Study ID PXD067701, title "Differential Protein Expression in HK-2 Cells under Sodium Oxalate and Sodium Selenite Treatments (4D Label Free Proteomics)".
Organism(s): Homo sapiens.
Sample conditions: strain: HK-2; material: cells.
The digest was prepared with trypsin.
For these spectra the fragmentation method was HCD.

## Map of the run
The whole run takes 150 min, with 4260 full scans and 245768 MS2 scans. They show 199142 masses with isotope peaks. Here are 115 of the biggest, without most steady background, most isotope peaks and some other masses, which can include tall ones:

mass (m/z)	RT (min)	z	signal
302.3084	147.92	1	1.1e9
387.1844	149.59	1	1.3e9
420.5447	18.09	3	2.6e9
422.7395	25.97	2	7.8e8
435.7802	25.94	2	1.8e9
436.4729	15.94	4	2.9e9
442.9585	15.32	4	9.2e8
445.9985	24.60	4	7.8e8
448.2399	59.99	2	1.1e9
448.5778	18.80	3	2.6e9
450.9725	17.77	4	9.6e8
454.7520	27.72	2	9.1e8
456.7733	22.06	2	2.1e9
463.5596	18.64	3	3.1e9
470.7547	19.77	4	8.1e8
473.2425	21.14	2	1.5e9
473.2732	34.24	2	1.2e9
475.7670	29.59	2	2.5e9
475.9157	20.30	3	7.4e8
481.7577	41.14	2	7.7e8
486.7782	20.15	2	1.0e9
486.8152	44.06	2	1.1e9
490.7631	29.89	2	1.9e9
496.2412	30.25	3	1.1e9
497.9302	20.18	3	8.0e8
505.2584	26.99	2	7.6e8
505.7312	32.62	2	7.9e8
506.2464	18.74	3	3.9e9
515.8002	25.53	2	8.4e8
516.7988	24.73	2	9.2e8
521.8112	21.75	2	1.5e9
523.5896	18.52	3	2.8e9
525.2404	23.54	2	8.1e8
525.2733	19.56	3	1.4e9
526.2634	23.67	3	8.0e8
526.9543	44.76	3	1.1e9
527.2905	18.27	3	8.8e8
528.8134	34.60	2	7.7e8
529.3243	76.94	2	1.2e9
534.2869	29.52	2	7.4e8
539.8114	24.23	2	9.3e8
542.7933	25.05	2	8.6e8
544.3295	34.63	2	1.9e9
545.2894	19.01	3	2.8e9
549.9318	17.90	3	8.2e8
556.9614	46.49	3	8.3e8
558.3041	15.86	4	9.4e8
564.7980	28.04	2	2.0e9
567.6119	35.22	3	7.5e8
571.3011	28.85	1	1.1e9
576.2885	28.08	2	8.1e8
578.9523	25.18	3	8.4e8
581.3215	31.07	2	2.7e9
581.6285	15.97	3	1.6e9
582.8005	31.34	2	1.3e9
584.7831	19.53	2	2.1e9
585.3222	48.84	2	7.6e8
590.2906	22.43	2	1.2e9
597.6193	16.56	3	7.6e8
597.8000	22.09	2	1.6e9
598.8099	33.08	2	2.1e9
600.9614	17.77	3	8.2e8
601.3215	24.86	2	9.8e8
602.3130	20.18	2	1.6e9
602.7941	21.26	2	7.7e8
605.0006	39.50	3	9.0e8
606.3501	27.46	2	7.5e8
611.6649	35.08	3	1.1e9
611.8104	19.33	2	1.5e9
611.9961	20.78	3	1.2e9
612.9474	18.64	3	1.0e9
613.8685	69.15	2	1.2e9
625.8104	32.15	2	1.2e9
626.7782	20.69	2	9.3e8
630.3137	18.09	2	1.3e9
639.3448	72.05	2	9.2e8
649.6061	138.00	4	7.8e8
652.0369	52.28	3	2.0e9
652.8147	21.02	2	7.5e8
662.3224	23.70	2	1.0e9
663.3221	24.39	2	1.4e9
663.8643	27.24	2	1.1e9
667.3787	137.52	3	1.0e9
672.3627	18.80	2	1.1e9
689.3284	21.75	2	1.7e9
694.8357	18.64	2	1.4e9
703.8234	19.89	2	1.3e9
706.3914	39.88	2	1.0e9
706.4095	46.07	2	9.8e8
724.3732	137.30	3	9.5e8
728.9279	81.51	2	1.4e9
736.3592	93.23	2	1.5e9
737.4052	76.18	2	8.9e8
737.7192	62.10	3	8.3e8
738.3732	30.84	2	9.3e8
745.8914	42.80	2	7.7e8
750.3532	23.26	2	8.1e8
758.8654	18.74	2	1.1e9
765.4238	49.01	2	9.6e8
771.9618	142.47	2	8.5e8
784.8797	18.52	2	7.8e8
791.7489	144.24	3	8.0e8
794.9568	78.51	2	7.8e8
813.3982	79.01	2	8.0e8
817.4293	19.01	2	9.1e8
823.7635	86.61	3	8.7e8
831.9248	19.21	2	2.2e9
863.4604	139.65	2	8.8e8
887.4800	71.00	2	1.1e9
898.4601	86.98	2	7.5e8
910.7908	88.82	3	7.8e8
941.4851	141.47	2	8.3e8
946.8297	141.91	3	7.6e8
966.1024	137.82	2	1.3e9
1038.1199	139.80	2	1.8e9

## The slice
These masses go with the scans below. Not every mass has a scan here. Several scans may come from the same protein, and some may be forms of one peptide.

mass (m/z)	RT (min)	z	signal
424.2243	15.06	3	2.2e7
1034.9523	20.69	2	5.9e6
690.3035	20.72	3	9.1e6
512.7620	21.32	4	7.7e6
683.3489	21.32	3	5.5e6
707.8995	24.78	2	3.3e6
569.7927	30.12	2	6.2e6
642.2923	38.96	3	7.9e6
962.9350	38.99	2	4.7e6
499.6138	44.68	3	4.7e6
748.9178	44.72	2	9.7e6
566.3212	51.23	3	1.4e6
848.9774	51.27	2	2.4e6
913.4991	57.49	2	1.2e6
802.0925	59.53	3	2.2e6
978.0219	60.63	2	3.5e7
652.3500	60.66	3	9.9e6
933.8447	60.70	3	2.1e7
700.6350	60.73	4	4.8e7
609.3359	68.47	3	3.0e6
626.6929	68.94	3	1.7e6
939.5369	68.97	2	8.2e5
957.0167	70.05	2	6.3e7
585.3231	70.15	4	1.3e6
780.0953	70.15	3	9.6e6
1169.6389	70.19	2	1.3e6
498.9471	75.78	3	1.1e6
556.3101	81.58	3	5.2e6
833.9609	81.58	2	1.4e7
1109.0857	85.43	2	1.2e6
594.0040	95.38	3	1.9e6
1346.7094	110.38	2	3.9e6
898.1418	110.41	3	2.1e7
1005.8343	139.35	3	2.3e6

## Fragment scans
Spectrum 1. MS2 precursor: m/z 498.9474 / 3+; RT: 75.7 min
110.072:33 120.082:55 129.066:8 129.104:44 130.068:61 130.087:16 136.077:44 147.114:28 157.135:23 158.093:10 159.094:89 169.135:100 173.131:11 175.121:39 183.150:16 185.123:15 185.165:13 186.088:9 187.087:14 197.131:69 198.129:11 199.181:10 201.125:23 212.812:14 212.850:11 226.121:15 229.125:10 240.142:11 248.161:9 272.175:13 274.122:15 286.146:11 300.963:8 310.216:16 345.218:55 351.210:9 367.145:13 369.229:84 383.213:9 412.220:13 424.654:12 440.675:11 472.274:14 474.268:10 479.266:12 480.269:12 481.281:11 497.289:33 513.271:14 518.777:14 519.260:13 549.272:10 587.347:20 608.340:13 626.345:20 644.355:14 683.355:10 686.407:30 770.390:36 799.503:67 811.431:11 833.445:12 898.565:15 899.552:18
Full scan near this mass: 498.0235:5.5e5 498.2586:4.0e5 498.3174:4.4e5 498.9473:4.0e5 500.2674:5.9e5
Assignment: TPNSLLVSWQPPR
How sure: high, 99%
Peak identities:
  158.093 y1-NH3
  159.094 W immonium
  175.121 y1
  272.175 y2
  369.229 y3
  412.220 int(PNSL)
  480.269 y4-NH3
  497.289 y4
  513.271 b5
  608.340 b6-H2O
  626.345 b6
  770.390 y6

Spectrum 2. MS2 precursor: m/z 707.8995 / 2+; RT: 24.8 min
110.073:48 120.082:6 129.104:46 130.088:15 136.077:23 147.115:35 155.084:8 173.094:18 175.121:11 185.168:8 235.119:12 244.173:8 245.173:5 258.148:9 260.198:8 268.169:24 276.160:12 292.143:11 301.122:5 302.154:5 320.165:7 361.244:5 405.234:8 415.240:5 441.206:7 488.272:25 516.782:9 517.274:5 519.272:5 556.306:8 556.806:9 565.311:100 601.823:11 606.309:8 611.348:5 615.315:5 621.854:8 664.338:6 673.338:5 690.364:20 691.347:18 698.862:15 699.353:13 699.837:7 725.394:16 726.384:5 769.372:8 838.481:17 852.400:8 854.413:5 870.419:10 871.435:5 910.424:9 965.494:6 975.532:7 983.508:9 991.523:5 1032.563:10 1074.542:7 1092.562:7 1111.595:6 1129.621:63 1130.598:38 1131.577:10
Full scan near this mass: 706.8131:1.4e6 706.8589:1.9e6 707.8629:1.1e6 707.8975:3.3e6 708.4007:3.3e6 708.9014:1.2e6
Assignment: ATIPGHLNSYTIK
How sure: high, 99%
Peak identities:
  110.073 H immonium
  129.104 y1-H2O
  130.088 y1-NH3
  136.077 Y immonium
  147.115 y1
  155.084 b2-H2O
  173.094 b2
  260.198 y2
  268.169 b3-H2O
  292.143 int(PGH)
  361.244 y3
  488.272 y8++
  516.782 y9++
  519.272 int(PGHLN)
  556.306 y10-H2O++
  556.806 y10-NH3++
  565.311 y10++
  606.309 int(PGHLNS)
  611.348 y5
  621.854 y11++
  725.394 y6
  838.481 y7
  975.532 y8
  1032.563 y9
  1111.595 y10-H2O
  1129.621 y10

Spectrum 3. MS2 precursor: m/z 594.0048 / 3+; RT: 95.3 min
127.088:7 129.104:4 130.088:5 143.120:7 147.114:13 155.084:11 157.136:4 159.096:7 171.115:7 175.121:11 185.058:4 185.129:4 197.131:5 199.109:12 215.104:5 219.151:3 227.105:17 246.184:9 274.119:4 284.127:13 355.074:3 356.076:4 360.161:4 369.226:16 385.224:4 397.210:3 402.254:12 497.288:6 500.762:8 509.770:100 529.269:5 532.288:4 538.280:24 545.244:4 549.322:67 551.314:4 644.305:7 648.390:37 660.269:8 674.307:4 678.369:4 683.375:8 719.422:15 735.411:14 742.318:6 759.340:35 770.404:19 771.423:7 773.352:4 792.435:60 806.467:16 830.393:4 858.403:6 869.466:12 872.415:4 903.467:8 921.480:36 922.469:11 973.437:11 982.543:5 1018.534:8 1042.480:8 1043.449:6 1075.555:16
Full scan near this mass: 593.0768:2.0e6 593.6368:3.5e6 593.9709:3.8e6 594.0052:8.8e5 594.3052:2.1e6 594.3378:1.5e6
Against scan 1, the neutral mass is about 285.17 Da heavier. Shared peaks include scan 1's y1, y3, y4 and y6.
Assignment: LATTPNSLLVSWQPPR
How sure: fairly high, 85%
Peak identities:
  157.136 a2
  175.121 y1
  185.129 b2
  369.226 y3
  497.288 y4
  683.375 y5
  770.404 y6
  869.466 y7
  982.543 y8

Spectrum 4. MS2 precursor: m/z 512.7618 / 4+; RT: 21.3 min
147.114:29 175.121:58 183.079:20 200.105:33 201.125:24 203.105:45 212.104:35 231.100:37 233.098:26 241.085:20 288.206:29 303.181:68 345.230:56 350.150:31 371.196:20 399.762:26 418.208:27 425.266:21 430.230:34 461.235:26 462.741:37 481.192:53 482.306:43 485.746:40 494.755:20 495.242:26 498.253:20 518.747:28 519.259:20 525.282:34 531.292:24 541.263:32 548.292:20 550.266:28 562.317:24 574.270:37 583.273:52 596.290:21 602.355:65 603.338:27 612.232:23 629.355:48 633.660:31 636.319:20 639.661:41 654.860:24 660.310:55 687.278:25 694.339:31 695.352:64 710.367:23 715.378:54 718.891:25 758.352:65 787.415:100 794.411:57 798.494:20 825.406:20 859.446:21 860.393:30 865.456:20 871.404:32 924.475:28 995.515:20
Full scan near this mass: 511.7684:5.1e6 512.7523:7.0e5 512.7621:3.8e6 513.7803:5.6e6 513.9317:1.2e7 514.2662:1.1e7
Assignment: MEDVHQTLVAHGQALDAGR
How sure: high, 99%
Peak identities:
  175.121 y1
  233.098 a2
  303.181 y3
  371.196 int(ALDA)
  418.208 y4
  462.741 y9++
  498.253 y10++
  518.747 b9-NH3++
  525.282 y15+++
  531.292 y5
  639.661 y18+++
  654.860 y13++
  718.891 y14++
  787.415 y8
  924.475 y9
  995.515 y10

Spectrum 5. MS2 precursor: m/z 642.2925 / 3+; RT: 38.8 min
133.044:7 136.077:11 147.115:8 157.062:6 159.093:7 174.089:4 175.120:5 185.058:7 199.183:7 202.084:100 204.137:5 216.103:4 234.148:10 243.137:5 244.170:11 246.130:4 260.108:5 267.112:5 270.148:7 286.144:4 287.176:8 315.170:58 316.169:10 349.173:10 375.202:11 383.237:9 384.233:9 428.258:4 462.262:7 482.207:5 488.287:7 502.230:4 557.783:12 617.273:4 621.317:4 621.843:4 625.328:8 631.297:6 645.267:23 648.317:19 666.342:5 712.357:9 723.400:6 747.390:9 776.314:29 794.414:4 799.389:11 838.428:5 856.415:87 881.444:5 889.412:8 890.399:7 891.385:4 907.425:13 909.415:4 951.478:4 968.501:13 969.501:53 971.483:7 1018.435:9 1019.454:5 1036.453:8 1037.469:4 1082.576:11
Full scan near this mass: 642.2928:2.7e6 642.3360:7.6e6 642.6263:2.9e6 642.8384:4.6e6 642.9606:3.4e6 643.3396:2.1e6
Assignment: HETGGYMLEC(cam)VC(cam)LGNGK
How sure: high, 99%
Peak identities:
  133.044 C(cam) immonium
  136.077 Y immonium
  147.115 y1
  204.137 y2
  267.112 b2
  375.202 y4
  482.207 b5
  488.287 y5
  617.273 a6
  631.297 y6-NH3
  645.267 b6
  648.317 y6
  747.390 y7
  776.314 b7
  889.412 b8
  890.399 y8-NH3
  907.425 y8
  1018.435 b9
  1019.454 y9-NH3
  1036.453 y9

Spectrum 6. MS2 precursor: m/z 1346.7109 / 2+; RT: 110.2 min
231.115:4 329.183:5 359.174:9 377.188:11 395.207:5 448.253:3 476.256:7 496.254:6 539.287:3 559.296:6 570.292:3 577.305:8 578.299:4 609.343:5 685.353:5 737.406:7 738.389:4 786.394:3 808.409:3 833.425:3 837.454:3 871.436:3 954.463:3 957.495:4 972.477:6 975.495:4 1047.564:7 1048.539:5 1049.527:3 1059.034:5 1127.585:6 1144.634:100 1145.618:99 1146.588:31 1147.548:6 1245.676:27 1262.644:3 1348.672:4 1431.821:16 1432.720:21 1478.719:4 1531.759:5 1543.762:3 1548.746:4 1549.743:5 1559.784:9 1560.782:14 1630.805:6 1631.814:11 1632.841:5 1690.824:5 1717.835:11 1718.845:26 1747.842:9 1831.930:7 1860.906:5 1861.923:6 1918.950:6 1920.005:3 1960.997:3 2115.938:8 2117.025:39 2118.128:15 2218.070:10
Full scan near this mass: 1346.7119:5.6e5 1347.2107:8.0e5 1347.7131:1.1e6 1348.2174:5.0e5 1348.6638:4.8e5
Assignment: FTQVTPTSLSAQWTPPNVQLTGYR
How sure: high, 99%
Peak identities:
  231.115 b2-H2O
  329.183 int(TQV)
  359.174 b3-H2O
  377.188 b3
  395.207 y3
  476.256 b4
  496.254 y4
  559.296 b5-H2O
  577.305 b5
  609.343 y5
  737.406 y6
  957.495 b9-H2O
  1047.564 y9
  1049.527 y19-H2O++
  1127.585 y10-NH3
  1144.634 y10
  1245.676 y11
  1531.759 b14-NH3
  1548.746 b14
  1549.743 b14 isotope
  1559.784 y13
  1560.782 y13 isotope
  1630.805 y14
  1631.814 y14 isotope
  1717.835 y15

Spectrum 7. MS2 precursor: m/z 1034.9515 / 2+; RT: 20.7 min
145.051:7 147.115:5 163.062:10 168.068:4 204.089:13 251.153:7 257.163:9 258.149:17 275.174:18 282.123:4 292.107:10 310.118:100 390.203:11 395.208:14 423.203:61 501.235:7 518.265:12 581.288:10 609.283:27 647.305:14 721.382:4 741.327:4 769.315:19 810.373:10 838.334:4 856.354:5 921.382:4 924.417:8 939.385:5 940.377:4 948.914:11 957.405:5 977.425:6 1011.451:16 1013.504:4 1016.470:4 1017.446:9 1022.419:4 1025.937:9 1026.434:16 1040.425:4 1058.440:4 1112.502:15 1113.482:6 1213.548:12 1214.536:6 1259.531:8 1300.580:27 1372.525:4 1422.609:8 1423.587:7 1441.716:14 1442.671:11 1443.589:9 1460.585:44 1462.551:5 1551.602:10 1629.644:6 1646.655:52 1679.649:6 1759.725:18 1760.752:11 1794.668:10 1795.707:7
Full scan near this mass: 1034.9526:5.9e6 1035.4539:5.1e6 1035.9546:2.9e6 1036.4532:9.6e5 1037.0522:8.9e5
Assignment: DGHLWC(cam)STTSNYEQDQK
How sure: high, 99%
Peak identities:
  147.115 y1
  251.153 int(HL)
  257.163 y2-H2O
  258.149 y2-NH3
  275.174 y2
  282.123 a3
  292.107 b3-H2O
  310.118 b3
  390.203 y3
  395.208 a4
  423.203 b4
  501.235 y4-NH3
  518.265 y4
  581.288 a5
  609.283 b5
  647.305 y5
  769.315 b6
  810.373 y6
  838.334 b7-H2O
  856.354 b7
  924.417 y7
  939.385 b8-H2O
  948.914 y15++
  957.405 b8
  977.425 y16++
  1011.451 y8
  1025.937 precursor-H2O++
  1026.434 precursor-NH3++
  1040.425 b9-H2O
  1058.440 b9
  1112.502 y9
  1213.548 y10
  1259.531 b11
  1300.580 y11
  1422.609 b12
  1443.589 y12-NH3
  1460.585 y12
  1551.602 b13
  1629.644 y13-NH3
  1646.655 y13
  1679.649 b14
  1759.725 y14
  1794.668 b15

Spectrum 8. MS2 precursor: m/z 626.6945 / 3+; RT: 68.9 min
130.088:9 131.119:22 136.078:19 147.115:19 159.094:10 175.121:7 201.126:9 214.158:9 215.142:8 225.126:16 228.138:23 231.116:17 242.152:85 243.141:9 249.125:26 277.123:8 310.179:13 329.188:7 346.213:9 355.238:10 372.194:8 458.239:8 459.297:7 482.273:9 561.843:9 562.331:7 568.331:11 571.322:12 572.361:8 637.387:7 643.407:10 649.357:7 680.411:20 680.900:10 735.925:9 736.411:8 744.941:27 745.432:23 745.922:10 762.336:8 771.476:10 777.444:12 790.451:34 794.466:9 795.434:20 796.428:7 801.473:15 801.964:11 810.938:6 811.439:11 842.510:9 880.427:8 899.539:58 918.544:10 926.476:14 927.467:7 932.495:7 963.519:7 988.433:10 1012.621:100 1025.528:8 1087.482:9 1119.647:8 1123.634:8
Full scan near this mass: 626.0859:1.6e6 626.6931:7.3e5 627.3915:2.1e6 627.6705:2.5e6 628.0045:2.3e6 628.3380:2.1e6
Assignment: EFIESLQLKPGQVVYK
How sure: fairly high, 90%
Peak identities:
  130.088 y1-NH3
  136.078 Y immonium
  147.115 y1
  249.125 a2
  277.123 b2
  310.179 y2
  355.238 int(LQL)
  372.194 b3-H2O
  680.411 y12++
  735.925 y13-H2O++
  736.411 y13-NH3++
  744.941 y13++
  790.451 y7
  801.473 y14++
  918.544 y8

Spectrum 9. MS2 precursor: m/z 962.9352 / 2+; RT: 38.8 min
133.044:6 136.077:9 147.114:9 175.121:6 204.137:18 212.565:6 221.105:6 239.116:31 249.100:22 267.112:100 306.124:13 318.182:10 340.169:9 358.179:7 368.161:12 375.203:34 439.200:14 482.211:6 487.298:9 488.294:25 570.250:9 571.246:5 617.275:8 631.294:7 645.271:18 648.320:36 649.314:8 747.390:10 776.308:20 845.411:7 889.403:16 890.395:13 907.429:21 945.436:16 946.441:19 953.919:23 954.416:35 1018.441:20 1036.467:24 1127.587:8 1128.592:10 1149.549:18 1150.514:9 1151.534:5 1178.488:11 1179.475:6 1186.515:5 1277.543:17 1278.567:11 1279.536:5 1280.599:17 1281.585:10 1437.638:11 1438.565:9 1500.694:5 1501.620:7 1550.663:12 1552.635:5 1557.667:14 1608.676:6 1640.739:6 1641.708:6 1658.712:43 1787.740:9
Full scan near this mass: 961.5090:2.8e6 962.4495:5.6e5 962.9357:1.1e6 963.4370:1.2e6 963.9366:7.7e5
Same neutral mass as scan 5, in a different charge state and at about the same time. Shared peaks include scan 5's y1, y2, y4, y5, y6, y7, y8 and y9.
Assignment: HETGGYMLEC(cam)VC(cam)LGNGK
How sure: high, 99%
Peak identities:
  133.044 C(cam) immonium
  136.077 Y immonium
  147.114 y1
  204.137 y2
  239.116 a2
  249.100 b2-H2O
  267.112 b2
  318.182 y3
  340.169 a3
  358.179 y4-NH3
  368.161 b3
  375.203 y4
  482.211 b5
  488.294 y5
  617.275 a6
  631.294 y6-NH3
  645.271 b6
  648.320 y6
  747.390 y7
  776.308 b7
  889.403 b8
  890.395 y8-NH3
  907.429 y8
  953.919 precursor-H2O++
  954.416 precursor-NH3++
  1018.441 b9
  1036.467 y9
  1149.549 y10
  1178.488 b10
  1277.543 b11
  1280.599 y11
  1500.694 y13
  1550.663 b13
  1640.739 y15-H2O
  1641.708 y15-NH3

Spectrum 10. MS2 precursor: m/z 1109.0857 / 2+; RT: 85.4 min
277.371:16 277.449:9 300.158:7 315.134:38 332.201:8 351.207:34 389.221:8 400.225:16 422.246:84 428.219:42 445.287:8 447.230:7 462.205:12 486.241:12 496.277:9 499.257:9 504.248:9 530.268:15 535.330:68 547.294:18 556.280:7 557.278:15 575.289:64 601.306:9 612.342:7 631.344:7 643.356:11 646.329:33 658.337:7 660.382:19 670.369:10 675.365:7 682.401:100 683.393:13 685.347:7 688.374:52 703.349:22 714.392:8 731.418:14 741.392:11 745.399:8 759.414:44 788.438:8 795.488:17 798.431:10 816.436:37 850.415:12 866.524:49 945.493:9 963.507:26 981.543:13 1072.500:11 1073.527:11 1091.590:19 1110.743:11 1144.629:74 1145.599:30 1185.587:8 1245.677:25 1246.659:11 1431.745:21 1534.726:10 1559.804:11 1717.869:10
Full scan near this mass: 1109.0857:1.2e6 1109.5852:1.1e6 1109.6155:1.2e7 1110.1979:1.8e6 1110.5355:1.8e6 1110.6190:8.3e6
Compared with scan 6, this peptide measures about 475.25 Da lighter. Recurring here: that scan's y10, y11, y13 and y15.
Assignment: TPTSLSAQWTPPNVQLTGYR
How sure: low, 60%
Peak identities:
  300.158 b3
  658.337 b7
  850.415 y15-H2O++
  1073.527 b10
  1144.629 y10
  1245.677 y11
  1431.745 y12
  1559.804 y13
  1717.869 y15

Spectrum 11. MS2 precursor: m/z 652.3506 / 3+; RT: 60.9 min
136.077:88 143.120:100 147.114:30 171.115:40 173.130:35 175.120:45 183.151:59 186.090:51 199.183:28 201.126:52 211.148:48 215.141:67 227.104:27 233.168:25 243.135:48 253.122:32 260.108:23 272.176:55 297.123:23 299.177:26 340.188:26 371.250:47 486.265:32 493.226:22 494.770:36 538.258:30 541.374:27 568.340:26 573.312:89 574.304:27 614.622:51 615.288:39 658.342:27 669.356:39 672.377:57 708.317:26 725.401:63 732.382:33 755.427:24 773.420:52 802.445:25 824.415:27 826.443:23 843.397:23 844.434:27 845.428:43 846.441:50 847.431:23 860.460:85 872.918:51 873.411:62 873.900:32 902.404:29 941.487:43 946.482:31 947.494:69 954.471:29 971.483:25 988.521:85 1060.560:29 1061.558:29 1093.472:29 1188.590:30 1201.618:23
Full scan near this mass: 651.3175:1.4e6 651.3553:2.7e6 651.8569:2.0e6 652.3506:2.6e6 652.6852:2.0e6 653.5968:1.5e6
Assignment: EESPLLIGQQSTVSDVPR
How sure: fairly high, 90%
Peak identities:
  175.120 y1
  272.176 y2
  538.258 b5-H2O
  573.312 y5
  669.356 b6
  672.377 y6
  773.420 y7
  860.460 y8
  971.483 y9-NH3
  988.521 y9

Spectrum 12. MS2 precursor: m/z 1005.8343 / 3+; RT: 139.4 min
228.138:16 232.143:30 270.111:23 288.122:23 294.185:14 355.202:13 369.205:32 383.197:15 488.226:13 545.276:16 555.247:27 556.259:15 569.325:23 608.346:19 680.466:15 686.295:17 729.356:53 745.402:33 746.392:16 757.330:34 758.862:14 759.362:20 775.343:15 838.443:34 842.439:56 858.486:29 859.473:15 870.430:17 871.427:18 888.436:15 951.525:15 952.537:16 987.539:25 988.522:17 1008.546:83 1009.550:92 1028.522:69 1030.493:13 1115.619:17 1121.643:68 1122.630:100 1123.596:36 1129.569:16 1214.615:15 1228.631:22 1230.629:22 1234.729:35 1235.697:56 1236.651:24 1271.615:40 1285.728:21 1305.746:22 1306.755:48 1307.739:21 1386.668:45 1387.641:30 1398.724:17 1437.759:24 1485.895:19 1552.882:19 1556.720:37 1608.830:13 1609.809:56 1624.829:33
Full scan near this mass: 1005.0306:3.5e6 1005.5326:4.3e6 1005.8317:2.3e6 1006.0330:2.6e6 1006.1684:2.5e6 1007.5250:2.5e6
Assignment: KGDIMTVLEQDTQGLDGWWLC(cam)SLHGR
How sure: fairly high, 90%
Peak identities:
  232.143 y2
  369.205 y3
  545.276 b5
  569.325 y5
  729.356 y6
  745.402 b7
  842.439 y7
  858.486 b8
  987.539 b9
  1028.522 y8
  1214.615 y9
  1230.629 b11
  1271.615 y10
  1386.668 y11
Likely co-fragmented peptide: EGTIGDMAILGITESFQVK, 2+, precursor 1005.03. Ions: b3 288.122, y5 608.346, b8 775.343, y7 838.443, y8 951.525, y9 1008.546

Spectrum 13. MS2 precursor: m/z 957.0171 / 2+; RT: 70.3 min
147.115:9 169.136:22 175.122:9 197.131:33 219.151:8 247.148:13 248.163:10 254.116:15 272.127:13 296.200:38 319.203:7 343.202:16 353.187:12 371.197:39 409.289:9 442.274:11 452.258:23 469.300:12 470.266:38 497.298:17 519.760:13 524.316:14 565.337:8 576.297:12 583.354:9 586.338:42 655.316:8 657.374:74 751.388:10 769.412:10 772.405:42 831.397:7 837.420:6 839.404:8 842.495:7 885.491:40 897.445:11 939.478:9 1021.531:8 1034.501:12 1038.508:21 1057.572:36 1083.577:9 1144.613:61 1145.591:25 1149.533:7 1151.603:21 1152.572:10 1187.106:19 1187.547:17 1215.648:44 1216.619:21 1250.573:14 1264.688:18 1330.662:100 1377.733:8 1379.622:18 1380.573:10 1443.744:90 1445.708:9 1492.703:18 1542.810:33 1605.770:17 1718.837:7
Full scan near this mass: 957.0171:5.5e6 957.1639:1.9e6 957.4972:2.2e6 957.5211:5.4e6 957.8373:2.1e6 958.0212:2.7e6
Assignment: SSPVVIDASTAIDAPSNLR
How sure: high, 99%
Peak identities:
  169.136 int(PV-CO)
  175.122 y1
  197.131 int(PV)
  254.116 b3-H2O
  272.127 b3
  296.200 int(PVV)
  343.202 a4
  353.187 b4-H2O
  371.197 b4
  442.274 a5
  452.258 b5-H2O
  470.266 b5
  524.316 int(PVVID)
  565.337 b6-H2O
  583.354 b6
  586.338 y5
  657.374 y6
  769.412 b8
  772.405 y7
  885.491 y8
  939.478 b10-H2O
  1057.572 y10
  1144.613 y11
  1215.648 y12
  1330.662 y13
  1443.744 y14
  1542.810 y15
Likely co-fragmented peptide: FVIHPESNNLIIIETDHNAYTEATK, 3+, precursor 957.16. Ions: y1 147.115, b2 247.148, y2 248.163, y3 319.203, y8 897.445, y9 1034.501, b9 1038.508, y10 1149.533, b10 1151.603, y11 1250.573, b11 1264.688, y12 1379.622, y13 1492.703

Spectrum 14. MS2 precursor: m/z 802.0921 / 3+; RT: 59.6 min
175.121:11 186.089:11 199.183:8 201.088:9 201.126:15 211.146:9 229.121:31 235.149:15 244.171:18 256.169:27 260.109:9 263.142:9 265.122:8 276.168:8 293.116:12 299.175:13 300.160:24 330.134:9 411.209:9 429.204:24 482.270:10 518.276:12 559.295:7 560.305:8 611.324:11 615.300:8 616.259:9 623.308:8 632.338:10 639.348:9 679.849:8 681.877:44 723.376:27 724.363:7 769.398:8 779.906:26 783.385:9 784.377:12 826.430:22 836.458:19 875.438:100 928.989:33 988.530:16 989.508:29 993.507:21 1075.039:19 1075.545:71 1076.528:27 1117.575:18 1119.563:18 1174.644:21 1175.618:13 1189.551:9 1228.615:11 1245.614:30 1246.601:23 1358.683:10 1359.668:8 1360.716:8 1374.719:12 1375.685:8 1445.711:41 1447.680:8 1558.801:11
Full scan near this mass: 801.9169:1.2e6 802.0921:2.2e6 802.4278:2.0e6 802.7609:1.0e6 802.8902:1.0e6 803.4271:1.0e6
Assignment: GVVYEGQLISIQQYGHQEVTR
How sure: high, 99%
Peak identities:
  175.121 y1
  256.169 b3
  276.168 y2
  299.175 int(GQL)
  615.300 y5-NH3
  623.308 y10++
  632.338 y5
  679.849 y11++
  723.376 y12++
  769.398 y6
  779.906 y13++
  826.430 y7
  836.458 y14++
  928.989 y16++
  993.507 y17++
  1075.039 y18++
  1245.614 y10
  1358.683 y11
  1445.711 y12
  1558.801 y13

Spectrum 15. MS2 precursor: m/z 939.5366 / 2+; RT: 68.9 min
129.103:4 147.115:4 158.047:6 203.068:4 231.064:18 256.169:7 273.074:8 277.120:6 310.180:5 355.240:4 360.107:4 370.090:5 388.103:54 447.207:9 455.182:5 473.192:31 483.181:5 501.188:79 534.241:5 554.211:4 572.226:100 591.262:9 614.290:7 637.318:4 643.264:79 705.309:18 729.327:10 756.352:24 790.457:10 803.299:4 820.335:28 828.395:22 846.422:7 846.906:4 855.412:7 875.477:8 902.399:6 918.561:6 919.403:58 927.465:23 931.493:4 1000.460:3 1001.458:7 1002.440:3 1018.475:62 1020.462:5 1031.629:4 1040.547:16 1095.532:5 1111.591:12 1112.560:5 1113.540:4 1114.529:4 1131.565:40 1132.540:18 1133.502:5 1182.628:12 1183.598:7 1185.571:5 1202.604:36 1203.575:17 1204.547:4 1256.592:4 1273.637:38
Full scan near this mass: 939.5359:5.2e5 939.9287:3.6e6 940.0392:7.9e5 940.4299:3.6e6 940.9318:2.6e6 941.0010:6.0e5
Same neutral mass as scan 8, at another charge and at about the same time. Recurring here: scan 8's b2, y1, y2, y7 and y8.
Assignment: EFIESLQLKPGQVVYK
How sure: fairly high, 90%
Peak identities:
  129.103 y1-H2O
  147.115 y1
  277.120 b2
  310.180 y2
  790.457 y7
  918.561 y8
  1031.629 y9

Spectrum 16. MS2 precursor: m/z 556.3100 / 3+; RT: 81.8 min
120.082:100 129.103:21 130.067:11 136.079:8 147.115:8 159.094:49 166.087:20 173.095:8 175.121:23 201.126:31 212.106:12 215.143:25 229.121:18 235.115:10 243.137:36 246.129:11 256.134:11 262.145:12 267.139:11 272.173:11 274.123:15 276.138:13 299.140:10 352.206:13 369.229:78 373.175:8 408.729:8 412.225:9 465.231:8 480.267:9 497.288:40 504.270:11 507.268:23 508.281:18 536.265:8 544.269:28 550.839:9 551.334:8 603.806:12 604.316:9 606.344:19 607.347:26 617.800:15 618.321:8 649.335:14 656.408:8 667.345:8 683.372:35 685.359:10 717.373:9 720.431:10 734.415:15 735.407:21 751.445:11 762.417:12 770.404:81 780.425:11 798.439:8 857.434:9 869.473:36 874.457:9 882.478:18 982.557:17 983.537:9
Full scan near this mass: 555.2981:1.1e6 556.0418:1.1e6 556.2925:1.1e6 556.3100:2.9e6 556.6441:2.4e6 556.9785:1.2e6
Against scan 3, the neutral mass is about 113.08 Da lighter. Shared peaks include that scan's y1, y3, y4, y5, y6, y7 and y8.
Assignment: ATTPNSLLVSWQPPR
How sure: high, 99%
Peak identities:
  159.094 W immonium
  173.095 b2
  175.121 y1
  256.134 b3-H2O
  272.173 y2
  299.140 int(PNS)
  352.206 y3-NH3
  369.229 y3
  412.225 int(PNSL)
  480.267 y4-NH3
  497.288 y4
  667.345 b7-H2O
  683.372 y5
  685.359 b7
  770.404 y6
  780.425 b8-H2O
  798.439 b8
  869.473 y7
  982.557 y8

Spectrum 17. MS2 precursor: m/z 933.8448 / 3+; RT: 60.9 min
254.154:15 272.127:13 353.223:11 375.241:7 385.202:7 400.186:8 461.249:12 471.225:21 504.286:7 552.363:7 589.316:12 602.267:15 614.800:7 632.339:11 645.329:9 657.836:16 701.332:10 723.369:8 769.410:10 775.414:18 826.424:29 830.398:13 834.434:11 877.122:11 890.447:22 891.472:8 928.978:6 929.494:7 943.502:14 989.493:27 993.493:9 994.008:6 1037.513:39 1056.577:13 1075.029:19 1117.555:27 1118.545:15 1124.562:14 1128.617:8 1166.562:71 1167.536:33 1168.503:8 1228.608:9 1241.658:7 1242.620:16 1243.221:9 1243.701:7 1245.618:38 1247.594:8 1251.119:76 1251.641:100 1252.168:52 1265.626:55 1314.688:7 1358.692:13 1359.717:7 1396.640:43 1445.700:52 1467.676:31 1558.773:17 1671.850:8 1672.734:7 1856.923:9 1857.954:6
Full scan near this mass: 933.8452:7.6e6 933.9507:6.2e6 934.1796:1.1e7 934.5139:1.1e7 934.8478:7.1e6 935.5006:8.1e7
Relative to scan 14, the neutral mass is about 395.26 Da heavier. Shared peaks include scan 14's y10, y11, y12, y12++, y13, y16++, y17++ and y18++.
Assignment: GLKPGVVYEGQLISIQQYGHQEVTR
How sure: high, 99%
Peak identities:
  254.154 int(PGV)
  353.223 int(PGVV)
  375.241 y3
  385.202 y6++
  504.286 y4
  552.363 b6
  614.800 y10-NH3++
  632.339 y5
  645.329 int(PGVVYE)
  723.369 y12++
  769.410 y6
  826.424 y7
  834.434 y22+++
  891.472 y15-H2O++
  928.978 y16++
  989.493 y8
  993.493 y17++
  1075.029 y18++
  1117.555 y9
  1124.562 y19++
  1128.617 b11
  1242.620 y22-NH3++
  1245.618 y10
  1251.119 y22++
  1358.692 y11
  1445.700 y12
  1558.773 y13
  1671.850 y14

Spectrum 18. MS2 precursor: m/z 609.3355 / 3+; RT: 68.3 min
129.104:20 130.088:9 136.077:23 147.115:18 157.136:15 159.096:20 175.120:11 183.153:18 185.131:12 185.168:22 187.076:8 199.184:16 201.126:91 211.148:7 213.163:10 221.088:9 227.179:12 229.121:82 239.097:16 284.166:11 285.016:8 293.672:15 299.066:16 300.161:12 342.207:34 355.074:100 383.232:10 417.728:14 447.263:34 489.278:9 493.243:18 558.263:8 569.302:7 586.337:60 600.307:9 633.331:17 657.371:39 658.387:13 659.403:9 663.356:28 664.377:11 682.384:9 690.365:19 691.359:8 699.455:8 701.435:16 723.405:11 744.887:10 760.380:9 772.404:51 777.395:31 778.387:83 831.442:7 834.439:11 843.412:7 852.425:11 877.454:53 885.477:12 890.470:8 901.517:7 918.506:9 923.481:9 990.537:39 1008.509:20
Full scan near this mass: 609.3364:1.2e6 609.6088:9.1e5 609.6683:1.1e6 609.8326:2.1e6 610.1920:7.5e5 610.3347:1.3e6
Compared with scan 13, this peptide measures about 87.03 Da lighter. Shared peaks include scan 13's y1, y5, y6, y7 and y8. Shifted by that mass: scan 13's b4 to 284.166 (b3 here), b5 to 383.232 (b4 here), b8 to 682.384 (b7 here).
Assignment: SPVVIDASTAIDAPSNLR
How sure: high, 99%
Peak identities:
  175.120 y1
  284.166 b3
  293.672 y5++
  383.232 b4
  489.278 y4
  569.302 y5-NH3
  586.337 y5
  657.371 y6
  664.377 b7-H2O
  682.384 b7
  772.404 y7
  885.477 y8
  923.481 b10-H2O

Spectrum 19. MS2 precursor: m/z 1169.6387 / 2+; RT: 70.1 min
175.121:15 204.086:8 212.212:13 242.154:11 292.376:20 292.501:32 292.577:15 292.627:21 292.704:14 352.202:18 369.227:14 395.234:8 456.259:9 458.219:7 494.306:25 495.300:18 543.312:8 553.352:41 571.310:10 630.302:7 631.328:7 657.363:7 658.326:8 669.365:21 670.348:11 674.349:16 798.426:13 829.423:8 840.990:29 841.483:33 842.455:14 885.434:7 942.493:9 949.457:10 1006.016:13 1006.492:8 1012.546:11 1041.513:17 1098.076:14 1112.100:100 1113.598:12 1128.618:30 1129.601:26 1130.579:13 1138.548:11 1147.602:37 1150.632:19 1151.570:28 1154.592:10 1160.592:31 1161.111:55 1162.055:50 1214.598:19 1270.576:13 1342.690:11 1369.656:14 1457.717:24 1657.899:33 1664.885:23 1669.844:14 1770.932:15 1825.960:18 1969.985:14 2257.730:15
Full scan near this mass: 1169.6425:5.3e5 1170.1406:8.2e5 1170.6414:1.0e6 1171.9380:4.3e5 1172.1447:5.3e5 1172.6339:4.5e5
Assignment: DTLTSRPAQGVVTTLENVSPPR
How sure: fairly high, 90%
Peak identities:
  175.121 y1
  352.202 y3-NH3
  369.227 y3
  456.259 y4
  669.365 y6
  674.349 b6
  798.426 y7
  1012.546 y9
  1112.100 y21++
  1113.598 y10
  1161.111 precursor-NH3++
  1664.885 y16
  1669.844 b16
  1969.985 b19

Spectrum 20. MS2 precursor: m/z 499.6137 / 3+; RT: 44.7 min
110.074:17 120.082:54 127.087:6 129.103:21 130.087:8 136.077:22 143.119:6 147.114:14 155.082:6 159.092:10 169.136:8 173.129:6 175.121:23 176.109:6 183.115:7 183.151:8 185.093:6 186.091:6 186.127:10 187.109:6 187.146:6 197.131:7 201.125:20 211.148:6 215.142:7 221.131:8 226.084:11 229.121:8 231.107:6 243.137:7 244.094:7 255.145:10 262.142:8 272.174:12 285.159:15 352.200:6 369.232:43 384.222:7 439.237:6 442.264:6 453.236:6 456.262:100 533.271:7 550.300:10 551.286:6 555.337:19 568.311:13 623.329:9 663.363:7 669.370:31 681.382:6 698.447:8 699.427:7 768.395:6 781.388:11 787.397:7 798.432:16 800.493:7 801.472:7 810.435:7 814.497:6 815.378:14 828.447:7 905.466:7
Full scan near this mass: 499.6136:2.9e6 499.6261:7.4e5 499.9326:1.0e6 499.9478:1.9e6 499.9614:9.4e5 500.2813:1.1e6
Relative to scan 19, this peptide measures about 841.44 Da lighter. Recurring here: that scan's y1, y3, y4, y6 and y7.
Assignment: QGVVTTLENVSPPR
How sure: fairly high, 90%
Peak identities:
  175.121 y1
  186.091 b2
  255.145 y2-NH3
  272.174 y2
  285.159 b3
  352.200 y3-NH3
  369.232 y3
  384.222 b4
  439.237 y4-NH3
  456.262 y4
  555.337 y5
  568.311 b6-H2O
  669.370 y6
  681.382 b7-H2O
  781.388 y7-NH3
  798.432 y7
  810.435 b8-H2O
  828.447 b8

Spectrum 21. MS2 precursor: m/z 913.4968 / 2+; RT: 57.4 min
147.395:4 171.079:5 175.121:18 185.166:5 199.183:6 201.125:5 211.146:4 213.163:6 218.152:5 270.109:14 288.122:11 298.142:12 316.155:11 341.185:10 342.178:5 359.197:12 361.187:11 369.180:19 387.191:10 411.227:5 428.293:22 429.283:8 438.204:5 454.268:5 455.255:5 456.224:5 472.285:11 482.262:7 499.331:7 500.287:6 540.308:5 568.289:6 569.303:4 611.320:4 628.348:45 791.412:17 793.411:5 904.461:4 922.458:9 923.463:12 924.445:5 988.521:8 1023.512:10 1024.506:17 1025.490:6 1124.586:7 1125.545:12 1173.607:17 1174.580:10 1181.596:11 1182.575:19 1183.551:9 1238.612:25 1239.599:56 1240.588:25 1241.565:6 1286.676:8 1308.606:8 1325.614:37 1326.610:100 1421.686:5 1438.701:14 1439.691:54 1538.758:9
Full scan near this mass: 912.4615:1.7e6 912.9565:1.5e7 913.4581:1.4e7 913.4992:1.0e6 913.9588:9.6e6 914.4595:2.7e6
Assignment: ESPLLIGQQSTVSDVPR
How sure: very low, 35%
Peak identities:
  175.121 y1
  540.308 b5
  988.521 y9
  1173.607 y11
  1286.676 y12
  1438.701 b14-NH3

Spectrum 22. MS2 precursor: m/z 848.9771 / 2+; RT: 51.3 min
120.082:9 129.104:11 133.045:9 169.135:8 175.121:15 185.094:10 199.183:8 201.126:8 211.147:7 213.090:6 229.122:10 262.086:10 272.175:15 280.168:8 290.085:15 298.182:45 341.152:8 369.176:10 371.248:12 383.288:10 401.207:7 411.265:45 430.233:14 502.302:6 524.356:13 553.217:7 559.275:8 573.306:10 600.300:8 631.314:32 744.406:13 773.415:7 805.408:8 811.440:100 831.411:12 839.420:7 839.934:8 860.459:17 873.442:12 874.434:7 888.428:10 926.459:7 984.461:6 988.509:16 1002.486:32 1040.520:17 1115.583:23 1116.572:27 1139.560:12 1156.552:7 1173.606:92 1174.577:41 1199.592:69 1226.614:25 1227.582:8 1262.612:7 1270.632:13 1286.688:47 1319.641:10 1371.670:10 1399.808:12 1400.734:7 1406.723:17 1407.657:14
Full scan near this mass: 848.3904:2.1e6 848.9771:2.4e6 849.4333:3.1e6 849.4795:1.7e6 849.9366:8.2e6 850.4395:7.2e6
Relative to scan 11, this peptide measures about 258.09 Da lighter. Recurring here: scan 11's y1, y2, y5, y7, y8 and y9. Shifted by that mass: that scan's b6 to 411.265 (b4 here).
Assignment: SPLLIGQQSTVSDVPR
How sure: high, 99%
Peak identities:
  175.121 y1
  185.094 b2
  272.175 y2
  280.168 b3-H2O
  298.182 b3
  371.248 y3
  401.207 int(VSDV)
  411.265 b4
  524.356 b5
  573.306 y5
  773.415 y7
  860.459 y8
  988.509 y9
  1116.572 y10
  1173.606 y11
  1286.688 y12

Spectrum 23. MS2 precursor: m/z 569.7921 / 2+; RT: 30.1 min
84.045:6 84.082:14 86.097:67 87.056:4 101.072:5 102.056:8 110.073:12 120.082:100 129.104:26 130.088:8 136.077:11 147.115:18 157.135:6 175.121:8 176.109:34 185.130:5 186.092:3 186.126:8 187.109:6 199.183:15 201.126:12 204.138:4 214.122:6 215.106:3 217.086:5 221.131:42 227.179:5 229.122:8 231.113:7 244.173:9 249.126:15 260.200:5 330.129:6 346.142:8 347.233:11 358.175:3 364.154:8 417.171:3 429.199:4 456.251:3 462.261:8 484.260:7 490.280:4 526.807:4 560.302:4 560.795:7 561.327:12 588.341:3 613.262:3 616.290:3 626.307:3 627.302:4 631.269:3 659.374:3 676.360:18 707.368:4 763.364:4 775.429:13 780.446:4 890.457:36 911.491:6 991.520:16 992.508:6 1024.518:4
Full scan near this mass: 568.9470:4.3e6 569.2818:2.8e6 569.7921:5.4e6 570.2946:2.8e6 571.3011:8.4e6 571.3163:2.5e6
Assignment: FTDVDVDSIK
How sure: high, 99%
Peak identities:
  84.082 K-NH3 immonium
  86.097 L/I immonium
  120.082 F immonium
  129.104 y1-H2O
  130.088 y1-NH3
  147.115 y1
  187.109 int(DV-CO)
  201.126 int(SI)
  215.106 int(DV)
  217.086 int(TD)
  221.131 a2
  231.113 b2-H2O
  249.126 b2
  260.200 y2
  346.142 b3-H2O
  347.233 y3
  364.154 b3
  462.261 y4
  561.327 y5
  676.360 y6
  775.429 y7
  890.457 y8

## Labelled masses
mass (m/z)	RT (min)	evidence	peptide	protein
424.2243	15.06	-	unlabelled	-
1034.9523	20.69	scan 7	DGHLWC(cam)STTSNYEQDQK	FN1
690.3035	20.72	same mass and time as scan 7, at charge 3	DGHLWC(cam)STTSNYEQDQK	FN1
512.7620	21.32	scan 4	MEDVHQTLVAHGQALDAGR	BCAR1
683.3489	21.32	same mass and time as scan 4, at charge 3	MEDVHQTLVAHGQALDAGR	BCAR1
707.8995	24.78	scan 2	ATIPGHLNSYTIK	FN1
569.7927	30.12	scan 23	FTDVDVDSIK	FN1
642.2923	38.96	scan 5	HETGGYMLEC(cam)VC(cam)LGNGK	FN1
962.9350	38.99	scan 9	HETGGYMLEC(cam)VC(cam)LGNGK	FN1
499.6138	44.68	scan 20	QGVVTTLENVSPPR	FN1
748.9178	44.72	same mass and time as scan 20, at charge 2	QGVVTTLENVSPPR	FN1
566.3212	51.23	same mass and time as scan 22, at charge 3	SPLLIGQQSTVSDVPR	FN1
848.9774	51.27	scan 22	SPLLIGQQSTVSDVPR	FN1
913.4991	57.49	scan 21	ESPLLIGQQSTVSDVPR (only a guess)	FN1, if the peptide is right
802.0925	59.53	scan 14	GVVYEGQLISIQQYGHQEVTR	FN1
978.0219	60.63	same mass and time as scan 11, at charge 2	EESPLLIGQQSTVSDVPR	FN1
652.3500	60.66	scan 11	EESPLLIGQQSTVSDVPR	FN1
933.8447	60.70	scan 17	GLKPGVVYEGQLISIQQYGHQEVTR	FN1
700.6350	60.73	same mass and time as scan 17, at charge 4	GLKPGVVYEGQLISIQQYGHQEVTR	FN1
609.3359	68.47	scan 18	SPVVIDASTAIDAPSNLR	FN1
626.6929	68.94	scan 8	EFIESLQLKPGQVVYK	ZDHHC3
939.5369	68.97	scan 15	EFIESLQLKPGQVVYK	ZDHHC3
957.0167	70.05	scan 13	SSPVVIDASTAIDAPSNLR	FN1
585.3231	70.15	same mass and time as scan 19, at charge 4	DTLTSRPAQGVVTTLENVSPPR	FN1
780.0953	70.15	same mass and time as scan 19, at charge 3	DTLTSRPAQGVVTTLENVSPPR	FN1
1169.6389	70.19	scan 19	DTLTSRPAQGVVTTLENVSPPR	FN1
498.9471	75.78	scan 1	TPNSLLVSWQPPR	FN1
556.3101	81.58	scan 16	ATTPNSLLVSWQPPR	FN1
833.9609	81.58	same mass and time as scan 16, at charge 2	ATTPNSLLVSWQPPR	FN1
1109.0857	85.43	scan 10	TPTSLSAQWTPPNVQLTGYR (uncertain)	FN1, if the peptide is right
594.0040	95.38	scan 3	LATTPNSLLVSWQPPR	FN1
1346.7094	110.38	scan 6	FTQVTPTSLSAQWTPPNVQLTGYR	FN1
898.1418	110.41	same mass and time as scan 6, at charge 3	FTQVTPTSLSAQWTPPNVQLTGYR	FN1
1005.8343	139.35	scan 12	KGDIMTVLEQDTQGLDGWWLC(cam)SLHGR	BCAR1

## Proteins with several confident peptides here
- Scans 1, 2, 3, 5, 6, 7, 9, 11, 13, 14, 16, 17, 18, 19, 20, 22 and 23: 16 peptides of Fibronectin (FN1, P02751). These scans cover residues 158-174, 381-397, 657-694, 1526-1543, 1731-1740, 1821-1844, 1888-1909, 1983-2001 and 2003-2018 of its 2477 residues. Scans 10 and 21 may belong here too.
- Scans 4 and 12: 2 peptides of Breast cancer anti-estrogen resistance protein 1 (BCAR1, P56945). These scans cover residues 26-51 and 548-566 of its 870 residues.